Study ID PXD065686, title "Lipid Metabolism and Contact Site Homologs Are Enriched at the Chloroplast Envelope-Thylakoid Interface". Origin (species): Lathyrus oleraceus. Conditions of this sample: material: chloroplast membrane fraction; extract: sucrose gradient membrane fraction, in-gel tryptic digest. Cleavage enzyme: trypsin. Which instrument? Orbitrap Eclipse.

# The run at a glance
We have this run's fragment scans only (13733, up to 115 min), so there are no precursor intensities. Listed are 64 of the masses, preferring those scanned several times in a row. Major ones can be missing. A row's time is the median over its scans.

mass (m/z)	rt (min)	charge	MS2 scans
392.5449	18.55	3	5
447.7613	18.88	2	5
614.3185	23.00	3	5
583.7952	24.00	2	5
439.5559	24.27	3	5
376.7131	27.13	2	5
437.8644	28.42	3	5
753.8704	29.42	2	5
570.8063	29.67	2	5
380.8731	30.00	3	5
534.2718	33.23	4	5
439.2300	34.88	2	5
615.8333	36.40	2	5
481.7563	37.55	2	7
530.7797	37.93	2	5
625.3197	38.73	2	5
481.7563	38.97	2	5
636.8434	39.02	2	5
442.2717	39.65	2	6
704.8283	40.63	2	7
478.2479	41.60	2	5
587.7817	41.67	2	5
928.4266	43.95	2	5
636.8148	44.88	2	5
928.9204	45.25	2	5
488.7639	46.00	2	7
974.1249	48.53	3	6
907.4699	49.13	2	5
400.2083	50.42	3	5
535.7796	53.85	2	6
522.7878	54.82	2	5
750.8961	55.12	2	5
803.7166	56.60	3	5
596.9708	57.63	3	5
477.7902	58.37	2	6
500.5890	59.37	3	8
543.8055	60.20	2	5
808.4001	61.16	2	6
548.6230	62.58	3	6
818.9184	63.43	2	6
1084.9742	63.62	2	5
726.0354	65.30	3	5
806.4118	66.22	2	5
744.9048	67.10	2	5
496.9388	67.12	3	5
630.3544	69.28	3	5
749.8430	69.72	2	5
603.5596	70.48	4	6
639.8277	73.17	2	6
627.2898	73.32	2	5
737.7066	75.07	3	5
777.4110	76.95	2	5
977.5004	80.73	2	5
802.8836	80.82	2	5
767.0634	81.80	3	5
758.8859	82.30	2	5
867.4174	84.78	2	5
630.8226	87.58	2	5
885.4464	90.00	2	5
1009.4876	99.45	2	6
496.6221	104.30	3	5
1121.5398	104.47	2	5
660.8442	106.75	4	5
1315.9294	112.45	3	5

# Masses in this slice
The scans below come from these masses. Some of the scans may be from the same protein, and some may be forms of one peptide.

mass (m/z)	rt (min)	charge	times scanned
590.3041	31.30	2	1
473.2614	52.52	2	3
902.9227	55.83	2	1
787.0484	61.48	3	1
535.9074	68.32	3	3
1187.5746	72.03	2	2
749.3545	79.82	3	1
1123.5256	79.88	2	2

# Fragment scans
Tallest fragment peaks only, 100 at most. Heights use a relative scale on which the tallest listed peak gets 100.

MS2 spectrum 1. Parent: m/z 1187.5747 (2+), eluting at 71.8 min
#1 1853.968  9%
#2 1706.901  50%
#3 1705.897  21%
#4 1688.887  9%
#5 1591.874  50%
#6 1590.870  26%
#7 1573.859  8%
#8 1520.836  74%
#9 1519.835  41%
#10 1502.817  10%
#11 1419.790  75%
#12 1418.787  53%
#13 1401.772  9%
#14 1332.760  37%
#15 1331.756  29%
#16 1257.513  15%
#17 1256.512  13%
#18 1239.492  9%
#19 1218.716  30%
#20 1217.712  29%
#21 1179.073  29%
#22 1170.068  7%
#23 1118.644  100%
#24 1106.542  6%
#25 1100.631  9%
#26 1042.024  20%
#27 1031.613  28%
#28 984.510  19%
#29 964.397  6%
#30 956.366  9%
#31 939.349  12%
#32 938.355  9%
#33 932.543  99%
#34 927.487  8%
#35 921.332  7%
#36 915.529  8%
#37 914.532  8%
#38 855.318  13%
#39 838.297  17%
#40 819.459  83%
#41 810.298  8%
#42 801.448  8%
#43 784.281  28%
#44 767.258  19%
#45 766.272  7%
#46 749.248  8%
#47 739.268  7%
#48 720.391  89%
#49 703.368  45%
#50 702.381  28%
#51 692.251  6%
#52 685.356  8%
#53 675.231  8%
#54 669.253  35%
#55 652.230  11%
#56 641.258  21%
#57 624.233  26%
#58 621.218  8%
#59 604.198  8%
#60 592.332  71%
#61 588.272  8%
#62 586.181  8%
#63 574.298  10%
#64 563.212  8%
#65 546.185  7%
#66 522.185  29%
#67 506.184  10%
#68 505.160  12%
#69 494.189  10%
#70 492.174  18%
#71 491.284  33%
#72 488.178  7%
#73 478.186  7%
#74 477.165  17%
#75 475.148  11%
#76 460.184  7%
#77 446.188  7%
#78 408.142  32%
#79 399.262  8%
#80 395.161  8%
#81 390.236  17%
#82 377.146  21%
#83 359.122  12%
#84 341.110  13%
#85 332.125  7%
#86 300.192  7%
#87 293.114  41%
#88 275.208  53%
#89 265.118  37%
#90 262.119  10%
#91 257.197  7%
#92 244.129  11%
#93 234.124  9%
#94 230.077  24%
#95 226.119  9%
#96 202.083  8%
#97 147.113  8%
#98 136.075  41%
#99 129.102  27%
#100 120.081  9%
Best match: YEDNFDATSNVSVLVQTTDKK (0.99)
Source protein: Oxygen-evolving enhancer protein 2, chloroplastic (PSBP, P16059)
Fragment annotation: {"y1": 147.113, "y2": 275.208, "y3": 390.236, "y4": 491.284, "y5": 592.332, "y6": 720.391, "y7": 819.459, "y8": 932.543, "y9": 1031.613, "y10": 1118.644, "y11": 1217.712, "y12": 1331.756, "y13": 1418.787, "y14": 1519.835, "y15": 1590.870, "y16": 1705.897, "b2": 293.114, "b3": 408.142, "b4": 522.185, "b5": 669.253, "b6": 784.281, "b7": 855.318, "b8": 956.366, "b11": 1256.512, "y1-H2O": 129.102, "y2-H2O": 257.197, "y6-H2O": 702.381, "y6-NH3": 703.368, "y7-H2O": 801.448, "y8-H2O": 914.532, "y10-H2O": 1100.631, "y13-NH3": 1401.772, "y14-NH3": 1502.817, "y15-NH3": 1573.859, "y16-NH3": 1688.887, "b4-NH3": 505.160, "b5-NH3": 652.230, "b6-H2O": 766.272, "b6-NH3": 767.258, "b7-NH3": 838.297, "b8-H2O": 938.355, "b11-NH3": 1239.492, "a2": 265.118, "a4": 494.189, "a5": 641.258, "prec-NH3++": 1179.073, "internal-SN": 202.083, "internal-DN": 230.077, "internal-NF-CO": 234.124, "internal-DK": 244.129, "internal-NF": 262.119, "internal-SVL": 300.192, "internal-EDN-H2O": 341.110, "internal-EDN": 359.122, "internal-DNF": 377.146, "internal-VSVL": 399.262, "internal-QTTD": 446.188, "internal-DNFD": 492.174, "Imm-F": 120.081, "Imm-Y": 136.075, "y8-H2O iso1": 915.529, "y11 iso1": 1218.716, "b11 iso1": 1257.513, "y12 iso1": 1332.760, "y13 iso1": 1419.790, "y14 iso1": 1520.836}

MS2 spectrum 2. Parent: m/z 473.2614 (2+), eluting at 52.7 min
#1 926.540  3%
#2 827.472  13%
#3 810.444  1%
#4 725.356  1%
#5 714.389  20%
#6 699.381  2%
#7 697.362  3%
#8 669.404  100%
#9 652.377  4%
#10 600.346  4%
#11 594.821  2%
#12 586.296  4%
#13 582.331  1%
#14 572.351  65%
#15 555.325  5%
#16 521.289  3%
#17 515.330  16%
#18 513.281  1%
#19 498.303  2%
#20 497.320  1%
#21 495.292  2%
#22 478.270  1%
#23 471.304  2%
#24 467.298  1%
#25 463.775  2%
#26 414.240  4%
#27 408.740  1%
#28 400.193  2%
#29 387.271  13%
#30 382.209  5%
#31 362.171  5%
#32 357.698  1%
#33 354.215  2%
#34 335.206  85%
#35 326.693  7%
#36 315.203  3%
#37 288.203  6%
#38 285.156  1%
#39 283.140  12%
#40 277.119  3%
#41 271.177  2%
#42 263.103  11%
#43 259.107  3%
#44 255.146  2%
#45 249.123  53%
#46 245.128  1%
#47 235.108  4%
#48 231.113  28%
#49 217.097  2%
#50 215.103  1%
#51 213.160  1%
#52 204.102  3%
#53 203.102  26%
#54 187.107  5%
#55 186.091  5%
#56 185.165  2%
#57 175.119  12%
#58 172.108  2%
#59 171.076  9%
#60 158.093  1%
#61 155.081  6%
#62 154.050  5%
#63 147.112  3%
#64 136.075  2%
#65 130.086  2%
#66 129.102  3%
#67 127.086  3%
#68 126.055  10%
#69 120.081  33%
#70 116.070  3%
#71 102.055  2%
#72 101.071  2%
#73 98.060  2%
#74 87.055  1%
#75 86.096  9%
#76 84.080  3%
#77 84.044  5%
Best match: EFPGQVLR (0.99)
Source protein: Oxygen-evolving enhancer protein 2, chloroplastic (PSBP, P16059)
Fragment annotation: {"y1": 175.119, "y2": 288.203, "y3": 387.271, "y4": 515.330, "y5": 572.351, "y6": 669.404, "y6++": 335.206, "y7++": 408.740, "b2": 277.119, "y1-NH3": 158.093, "y2-NH3": 271.177, "y4-H2O": 497.320, "y4-NH3": 498.303, "y5-NH3": 555.325, "y6-NH3": 652.377, "y6-NH3++": 326.693, "b2-H2O": 259.107, "a1": 102.055, "a2": 249.123, "internal-PG-CO": 127.086, "internal-PG": 155.081, "internal-VL-CO": 185.165, "internal-VL": 213.160, "internal-FP": 245.128, "internal-PGQ": 283.140, "internal-GQV": 285.156, "internal-PGQV": 382.209, "internal-PGQVL": 495.292, "Imm-E-H2O": 84.044, "Imm-L/I": 86.096, "Imm-Q": 101.071, "Imm-F": 120.081}

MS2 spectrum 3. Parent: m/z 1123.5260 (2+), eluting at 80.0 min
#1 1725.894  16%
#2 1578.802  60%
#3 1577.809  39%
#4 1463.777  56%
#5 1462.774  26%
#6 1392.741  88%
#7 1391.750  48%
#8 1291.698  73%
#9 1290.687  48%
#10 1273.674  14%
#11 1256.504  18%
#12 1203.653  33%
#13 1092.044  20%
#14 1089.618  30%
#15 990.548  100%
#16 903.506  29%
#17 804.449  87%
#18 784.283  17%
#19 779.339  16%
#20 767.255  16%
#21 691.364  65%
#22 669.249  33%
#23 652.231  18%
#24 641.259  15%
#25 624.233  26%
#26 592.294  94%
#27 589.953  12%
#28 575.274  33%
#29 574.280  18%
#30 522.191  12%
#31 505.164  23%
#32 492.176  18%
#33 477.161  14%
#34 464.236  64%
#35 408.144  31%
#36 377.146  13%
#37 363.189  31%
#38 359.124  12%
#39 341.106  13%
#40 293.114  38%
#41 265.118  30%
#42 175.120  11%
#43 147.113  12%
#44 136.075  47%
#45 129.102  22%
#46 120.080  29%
Relative to scan 1, this peptide measures about 128.10 Da lighter. The peaks in common include that scan's b2, b3, b4, b5, b6, b11 and y1. Moved by the same mass: scan 1's y4 to 363.189 (y3 here), y5 to 464.236 (y4 here), y6 to 592.294 (y5 here), y7 to 691.364 (y6 here), y8 to 804.449 (y7 here).
Best match: YEDNFDATSNVSVLVQTTDK (0.99)
Source protein: Oxygen-evolving enhancer protein 2, chloroplastic (PSBP, P16059)
Fragment annotation: {"y1": 147.113, "y3": 363.189, "y4": 464.236, "y5": 592.294, "y6": 691.364, "y7": 804.449, "y8": 903.506, "y9": 990.548, "y10": 1089.618, "y11": 1203.653, "y12": 1290.687, "y13": 1391.750, "y14": 1462.774, "y15": 1577.809, "b2": 293.114, "b3": 408.144, "b4": 522.191, "b5": 669.249, "b6": 784.283, "b11": 1256.504, "y1-H2O": 129.102, "y5-H2O": 574.280, "y5-NH3": 575.274, "y12-NH3": 1273.674, "b4-NH3": 505.164, "b5-NH3": 652.231, "b6-NH3": 767.255, "a2": 265.118, "a5": 641.259, "internal-DNF": 377.146, "internal-DNFD": 492.176, "Imm-F": 120.080, "Imm-Y": 136.075, "y12 iso1": 1291.698, "y15 iso1": 1578.802}

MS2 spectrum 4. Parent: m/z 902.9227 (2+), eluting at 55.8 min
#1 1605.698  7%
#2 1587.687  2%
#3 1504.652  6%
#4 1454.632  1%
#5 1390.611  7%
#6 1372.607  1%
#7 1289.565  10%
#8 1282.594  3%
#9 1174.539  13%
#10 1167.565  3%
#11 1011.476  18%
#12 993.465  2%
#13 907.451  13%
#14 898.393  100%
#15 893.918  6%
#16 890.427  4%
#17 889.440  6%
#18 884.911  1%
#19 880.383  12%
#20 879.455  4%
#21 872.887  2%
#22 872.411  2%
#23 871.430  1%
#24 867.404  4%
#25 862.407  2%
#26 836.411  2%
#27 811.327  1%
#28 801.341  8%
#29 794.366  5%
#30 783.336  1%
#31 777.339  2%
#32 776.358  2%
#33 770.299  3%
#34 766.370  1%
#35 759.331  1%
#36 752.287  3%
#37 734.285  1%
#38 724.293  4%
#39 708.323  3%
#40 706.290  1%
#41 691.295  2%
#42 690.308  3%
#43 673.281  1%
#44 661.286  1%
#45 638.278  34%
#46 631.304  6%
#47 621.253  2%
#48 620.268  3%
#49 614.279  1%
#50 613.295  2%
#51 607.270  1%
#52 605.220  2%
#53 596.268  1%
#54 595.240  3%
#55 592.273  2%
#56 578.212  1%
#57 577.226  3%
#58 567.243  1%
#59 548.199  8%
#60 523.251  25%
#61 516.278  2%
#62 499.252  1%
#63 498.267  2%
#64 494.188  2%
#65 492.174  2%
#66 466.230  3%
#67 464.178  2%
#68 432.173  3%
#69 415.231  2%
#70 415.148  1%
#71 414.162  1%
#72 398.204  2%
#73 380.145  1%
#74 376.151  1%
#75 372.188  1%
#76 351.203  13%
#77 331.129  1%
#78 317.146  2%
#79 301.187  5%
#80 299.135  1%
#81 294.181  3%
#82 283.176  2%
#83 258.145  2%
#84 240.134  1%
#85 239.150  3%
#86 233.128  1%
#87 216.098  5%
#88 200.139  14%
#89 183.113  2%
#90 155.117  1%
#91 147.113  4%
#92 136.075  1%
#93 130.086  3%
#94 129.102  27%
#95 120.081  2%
Best match: AKTNTDYLPYN(deam)GDGFK (0.99)
Source protein: Oxygen-evolving enhancer protein 2, chloroplastic (PSBP, P16059)
Fragment annotation: {"y1": 147.113, "y2": 294.181, "y3": 351.203, "y4": 466.230, "y5": 523.251, "y6": 638.278, "y7": 801.341, "y8": 898.393, "y9": 1011.476, "y10": 1174.539, "y11": 1289.565, "y12": 1390.611, "y13": 1504.652, "y14": 1605.698, "y15++": 867.404, "b2": 200.139, "b3": 301.187, "b4": 415.231, "b5": 516.278, "b6": 631.304, "b7": 794.366, "b8": 907.451, "b10": 1167.565, "b11": 1282.594, "b13": 1454.632, "y1-H2O": 129.102, "y1-NH3": 130.086, "y6-H2O": 620.268, "y6-NH3": 621.253, "y7-H2O": 783.336, "y8-H2O": 880.383, "y9-H2O": 993.465, "y12-H2O": 1372.607, "y14-H2O": 1587.687, "b2-NH3": 183.113, "b3-H2O": 283.176, "b4-NH3": 398.204, "b5-H2O": 498.267, "b5-NH3": 499.252, "b6-H2O": 613.295, "b6-NH3": 614.279, "b7-H2O": 776.358, "b7-NH3": 777.339, "b8-H2O": 889.440, "b8-NH3": 890.427, "a7": 766.370, "a8": 879.455, "prec-H2O++": 893.918, "internal-TN": 216.098, "internal-TNT-H2O": 299.135, "internal-TNT": 317.146, "internal-PYN(deam)": 376.151, "internal-TDY": 380.145, "internal-TNTD": 432.173, "internal-NTDY": 494.188, "internal-PYN(deam)GD": 548.199, "internal-PYN(deam)GDG": 605.220, "Imm-F": 120.081, "Imm-Y": 136.075}

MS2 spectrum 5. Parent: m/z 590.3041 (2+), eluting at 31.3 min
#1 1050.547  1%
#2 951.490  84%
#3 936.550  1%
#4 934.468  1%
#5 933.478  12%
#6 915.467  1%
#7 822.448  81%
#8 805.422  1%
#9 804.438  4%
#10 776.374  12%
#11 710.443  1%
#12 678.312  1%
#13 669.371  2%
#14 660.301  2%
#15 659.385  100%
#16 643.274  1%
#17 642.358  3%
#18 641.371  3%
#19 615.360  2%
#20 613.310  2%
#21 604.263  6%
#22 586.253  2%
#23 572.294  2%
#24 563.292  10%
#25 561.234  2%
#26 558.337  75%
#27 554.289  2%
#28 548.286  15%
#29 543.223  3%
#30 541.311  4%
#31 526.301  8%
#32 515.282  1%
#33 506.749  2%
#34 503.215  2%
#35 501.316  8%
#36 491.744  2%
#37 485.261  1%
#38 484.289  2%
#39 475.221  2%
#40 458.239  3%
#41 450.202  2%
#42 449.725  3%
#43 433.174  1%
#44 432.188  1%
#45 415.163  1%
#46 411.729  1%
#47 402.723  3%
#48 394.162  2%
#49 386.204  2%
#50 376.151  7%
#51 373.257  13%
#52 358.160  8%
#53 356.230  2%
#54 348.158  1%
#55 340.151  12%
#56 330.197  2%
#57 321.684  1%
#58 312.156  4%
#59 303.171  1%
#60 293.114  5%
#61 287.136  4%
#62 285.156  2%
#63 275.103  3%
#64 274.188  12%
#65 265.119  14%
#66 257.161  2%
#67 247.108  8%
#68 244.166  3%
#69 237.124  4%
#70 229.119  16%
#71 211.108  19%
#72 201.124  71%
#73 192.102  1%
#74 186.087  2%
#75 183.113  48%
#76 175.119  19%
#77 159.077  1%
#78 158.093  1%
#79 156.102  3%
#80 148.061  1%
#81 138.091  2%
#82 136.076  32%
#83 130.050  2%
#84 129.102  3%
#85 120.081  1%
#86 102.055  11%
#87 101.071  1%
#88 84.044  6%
Best match: EVEYTGQVVR (0.99)
Source protein: a variant or close relative of Oxygen-evolving enhancer protein 2, chloroplastic (PSBP, P16059)
Fragment annotation: {"y1": 175.119, "y2": 274.188, "y3": 373.257, "y4": 501.316, "y5": 558.337, "y6": 659.385, "y6++": 330.197, "y7": 822.448, "y7++": 411.729, "y8": 951.490, "b2": 229.119, "b3": 358.160, "y1-NH3": 158.093, "y2-NH3": 257.161, "y3-NH3": 356.230, "y4-NH3": 484.289, "y5-NH3": 541.311, "y6-H2O": 641.371, "y6-NH3": 642.358, "y6-NH3++": 321.684, "y7-H2O": 804.438, "y7-NH3": 805.422, "y7-H2O++": 402.723, "y8-H2O": 933.478, "y8-NH3": 934.468, "b2-H2O": 211.108, "b3-H2O": 340.151, "b4-H2O": 503.215, "b5-H2O": 604.263, "a1": 102.055, "a2": 201.124, "internal-TG": 159.077, "internal-GQ": 186.087, "internal-YT-CO": 237.124, "internal-YT-H2O": 247.108, "internal-YT": 265.119, "internal-EY-H2O": 275.103, "internal-GQV": 285.156, "internal-TGQ": 287.136, "internal-EY": 293.114, "internal-EYT-H2O": 376.151, "internal-TGQV": 386.204, "internal-EYT": 394.162, "internal-YTGQ": 450.202, "Imm-E-H2O": 84.044, "Imm-Q": 101.071, "Imm-Y": 136.076}

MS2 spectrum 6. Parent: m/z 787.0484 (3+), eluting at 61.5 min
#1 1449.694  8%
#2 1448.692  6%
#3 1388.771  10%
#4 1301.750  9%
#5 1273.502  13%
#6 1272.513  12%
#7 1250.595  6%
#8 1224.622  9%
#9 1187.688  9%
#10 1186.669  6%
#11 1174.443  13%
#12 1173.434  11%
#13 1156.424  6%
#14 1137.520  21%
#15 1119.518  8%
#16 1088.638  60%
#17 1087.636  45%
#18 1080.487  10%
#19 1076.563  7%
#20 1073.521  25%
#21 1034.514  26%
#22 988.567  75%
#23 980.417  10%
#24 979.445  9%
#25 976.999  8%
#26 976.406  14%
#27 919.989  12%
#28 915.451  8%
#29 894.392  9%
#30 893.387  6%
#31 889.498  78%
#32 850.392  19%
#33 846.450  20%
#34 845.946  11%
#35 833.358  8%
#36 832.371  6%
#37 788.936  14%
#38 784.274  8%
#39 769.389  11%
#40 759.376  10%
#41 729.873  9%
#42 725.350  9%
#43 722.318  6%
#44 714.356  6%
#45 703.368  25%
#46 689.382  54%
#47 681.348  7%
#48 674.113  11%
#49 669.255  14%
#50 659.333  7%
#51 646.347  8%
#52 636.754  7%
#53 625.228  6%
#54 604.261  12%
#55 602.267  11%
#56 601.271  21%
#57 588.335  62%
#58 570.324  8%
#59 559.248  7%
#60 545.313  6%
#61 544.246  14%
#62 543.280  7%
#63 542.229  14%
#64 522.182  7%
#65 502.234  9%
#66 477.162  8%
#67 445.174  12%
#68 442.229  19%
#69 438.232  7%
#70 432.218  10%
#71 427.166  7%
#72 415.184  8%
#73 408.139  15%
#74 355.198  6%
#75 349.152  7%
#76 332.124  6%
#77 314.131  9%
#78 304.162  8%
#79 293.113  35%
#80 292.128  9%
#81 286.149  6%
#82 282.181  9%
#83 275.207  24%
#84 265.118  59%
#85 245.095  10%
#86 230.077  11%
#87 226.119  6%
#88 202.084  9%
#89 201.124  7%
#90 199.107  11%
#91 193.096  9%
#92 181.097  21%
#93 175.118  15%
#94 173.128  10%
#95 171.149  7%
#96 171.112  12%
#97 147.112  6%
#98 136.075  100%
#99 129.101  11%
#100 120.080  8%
Best match: YEDNFDSTSNVVVTVTPTDKK (0.99)
Source protein: a variant or close relative of Oxygen-evolving enhancer protein 2, chloroplastic (PSBP, P16059)
Fragment annotation: {"y1": 147.112, "y2": 275.207, "y5": 588.335, "y6": 689.382, "y8": 889.498, "y9": 988.567, "y10": 1087.636, "y16++": 845.946, "b2": 293.113, "b3": 408.139, "b4": 522.182, "b5": 669.255, "b6": 784.274, "b10": 1173.434, "y1-H2O": 129.101, "y5-H2O": 570.324, "a2": 265.118, "internal-TP-CO": 171.112, "internal-VT-CO": 173.128, "internal-TP-H2O": 181.097, "internal-TP": 199.107, "internal-VT": 201.124, "internal-SN": 202.084, "internal-DN": 230.077, "internal-TPTD": 415.184, "internal-PTDK": 442.229, "Imm-F": 120.080, "Imm-Y": 136.075, "y16++ iso1": 846.450, "y10 iso1": 1088.638, "b10 iso1": 1174.443}

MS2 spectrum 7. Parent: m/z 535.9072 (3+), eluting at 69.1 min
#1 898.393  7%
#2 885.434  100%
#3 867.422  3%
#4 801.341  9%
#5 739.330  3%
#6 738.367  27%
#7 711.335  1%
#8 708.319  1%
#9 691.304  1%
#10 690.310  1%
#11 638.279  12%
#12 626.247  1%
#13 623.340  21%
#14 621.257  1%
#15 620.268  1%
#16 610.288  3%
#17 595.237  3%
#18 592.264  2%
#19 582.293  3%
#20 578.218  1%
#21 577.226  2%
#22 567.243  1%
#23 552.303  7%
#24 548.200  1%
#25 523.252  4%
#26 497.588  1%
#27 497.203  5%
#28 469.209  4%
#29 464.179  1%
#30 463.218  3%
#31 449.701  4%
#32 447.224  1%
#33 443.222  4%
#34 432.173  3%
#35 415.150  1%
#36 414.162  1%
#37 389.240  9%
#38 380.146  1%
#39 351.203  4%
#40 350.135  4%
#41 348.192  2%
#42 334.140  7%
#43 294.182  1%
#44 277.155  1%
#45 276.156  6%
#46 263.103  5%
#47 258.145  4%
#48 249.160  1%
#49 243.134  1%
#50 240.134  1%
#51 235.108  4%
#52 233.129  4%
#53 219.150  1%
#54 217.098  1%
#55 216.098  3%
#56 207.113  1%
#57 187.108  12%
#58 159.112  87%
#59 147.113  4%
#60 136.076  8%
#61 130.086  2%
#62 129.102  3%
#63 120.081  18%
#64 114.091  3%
Compared with scan 4, the neutral mass is about 199.13 Da lighter. Shared peaks include that scan's y1, y2, y3, y5, y6, y7 and y8. Shifted by that mass: that scan's b4 to 216.098 (b2 here), b6 to 432.173 (b4 here), b7 to 595.237 (b5 here), b8 to 708.319 (b6 here).
Best match: TNTDYLPYN(deam)GDGFK (0.99)
Source protein: Oxygen-evolving enhancer protein 2, chloroplastic (PSBP, P16059)
Fragment annotation: {"y1": 147.113, "y2": 294.182, "y3": 351.203, "y5": 523.252, "y6": 638.279, "y7": 801.341, "y8": 898.393, "y8++": 449.701, "b2": 216.098, "b4": 432.173, "b5": 595.237, "b6": 708.319, "y1-H2O": 129.102, "y1-NH3": 130.086, "y2-NH3": 277.155, "y6-H2O": 620.268, "y6-NH3": 621.257, "b4-H2O": 414.162, "b4-NH3": 415.150, "b5-H2O": 577.226, "b6-H2O": 690.310, "a5": 567.243, "internal-TDY": 380.146, "internal-PYN(deam)GD": 548.200, "Imm-F": 120.081, "Imm-Y": 136.076}

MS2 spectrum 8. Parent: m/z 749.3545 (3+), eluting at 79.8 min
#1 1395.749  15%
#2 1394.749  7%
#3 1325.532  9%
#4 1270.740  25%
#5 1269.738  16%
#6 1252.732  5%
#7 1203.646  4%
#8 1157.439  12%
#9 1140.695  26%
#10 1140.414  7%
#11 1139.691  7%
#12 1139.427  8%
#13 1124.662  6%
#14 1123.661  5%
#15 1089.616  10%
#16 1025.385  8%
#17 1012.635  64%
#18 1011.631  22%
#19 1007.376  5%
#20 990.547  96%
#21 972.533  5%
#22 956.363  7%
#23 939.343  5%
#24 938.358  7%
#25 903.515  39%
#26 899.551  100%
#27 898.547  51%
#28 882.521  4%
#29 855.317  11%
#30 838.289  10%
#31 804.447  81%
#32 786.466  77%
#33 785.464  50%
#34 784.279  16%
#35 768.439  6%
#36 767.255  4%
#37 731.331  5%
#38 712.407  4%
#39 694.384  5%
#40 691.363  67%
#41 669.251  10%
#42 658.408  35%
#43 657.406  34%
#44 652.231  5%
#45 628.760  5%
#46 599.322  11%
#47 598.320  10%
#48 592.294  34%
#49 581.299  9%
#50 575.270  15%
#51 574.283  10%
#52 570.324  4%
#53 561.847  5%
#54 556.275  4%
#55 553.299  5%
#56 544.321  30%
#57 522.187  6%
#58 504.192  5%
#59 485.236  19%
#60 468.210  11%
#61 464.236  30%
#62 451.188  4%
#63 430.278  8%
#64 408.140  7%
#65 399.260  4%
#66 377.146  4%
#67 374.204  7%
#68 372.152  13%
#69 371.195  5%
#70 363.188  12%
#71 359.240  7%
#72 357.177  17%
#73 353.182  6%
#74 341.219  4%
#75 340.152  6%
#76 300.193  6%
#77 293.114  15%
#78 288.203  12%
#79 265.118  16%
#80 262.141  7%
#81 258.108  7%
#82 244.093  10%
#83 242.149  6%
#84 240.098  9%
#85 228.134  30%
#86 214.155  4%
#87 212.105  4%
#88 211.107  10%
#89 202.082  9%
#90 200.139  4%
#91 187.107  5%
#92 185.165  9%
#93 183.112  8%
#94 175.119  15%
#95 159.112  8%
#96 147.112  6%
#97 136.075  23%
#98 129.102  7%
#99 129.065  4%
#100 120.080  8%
The same neutral mass as scan 3, in a different charge state and at about the same time. Shared peaks include that scan's y3, y4, y5, y6, y7, y8, y9 and y10.
Best match: YEDNFDATSNVSVLVQTTDK (0.99)
Source protein: Oxygen-evolving enhancer protein 2, chloroplastic (PSBP, P16059)
Fragment annotation: {"y1": 147.112, "y2": 262.141, "y3": 363.188, "y4": 464.236, "y5": 592.294, "y6": 691.363, "y7": 804.447, "y8": 903.515, "y9": 990.547, "y10": 1089.616, "b2": 293.114, "b3": 408.140, "b4": 522.187, "b5": 669.251, "b6": 784.279, "b7": 855.317, "b8": 956.363, "b10": 1157.439, "y1-H2O": 129.102, "y5-H2O": 574.283, "y5-NH3": 575.270, "y9-H2O": 972.533, "b5-NH3": 652.231, "b6-NH3": 767.255, "b7-NH3": 838.289, "b8-H2O": 938.358, "b8-NH3": 939.343, "b9-H2O": 1025.385, "b10-H2O": 1139.427, "b10-NH3": 1140.414, "b12-H2O": 1325.532, "a2": 265.118, "internal-SVL": 300.193, "internal-LVQ": 341.219, "internal-DNF": 377.146, "internal-VSVL": 399.260, "Imm-F": 120.080, "Imm-Y": 136.075}
Looks chimeric with: LNEQLLQINAALR/2 at m/z 748.43, with y1 175.119, b2 228.134, y2 288.203, b3 357.177, y3 359.240, y4 430.278, b4 485.236, y5 544.321, b5 598.320, y6 657.406, y7 785.464, y8 898.547, y9 1011.631, y10 1139.691

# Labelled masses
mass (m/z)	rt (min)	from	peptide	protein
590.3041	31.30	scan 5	EVEYTGQVVR	a variant or close relative of PSBP
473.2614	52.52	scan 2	EFPGQVLR	PSBP
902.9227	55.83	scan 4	AKTNTDYLPYN(deam)GDGFK	PSBP
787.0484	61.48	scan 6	YEDNFDSTSNVVVTVTPTDKK	a variant or close relative of PSBP
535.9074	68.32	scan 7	TNTDYLPYN(deam)GDGFK	PSBP
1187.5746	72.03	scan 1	YEDNFDATSNVSVLVQTTDKK	PSBP
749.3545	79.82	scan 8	YEDNFDATSNVSVLVQTTDK	PSBP
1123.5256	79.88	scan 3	YEDNFDATSNVSVLVQTTDK	PSBP

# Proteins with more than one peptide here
- Scans 1, 2, 3, 4, 5, 6, 7 and 8: 7 peptides of Oxygen-evolving enhancer protein 2, chloroplastic (PSBP, P16059) or of its close relatives.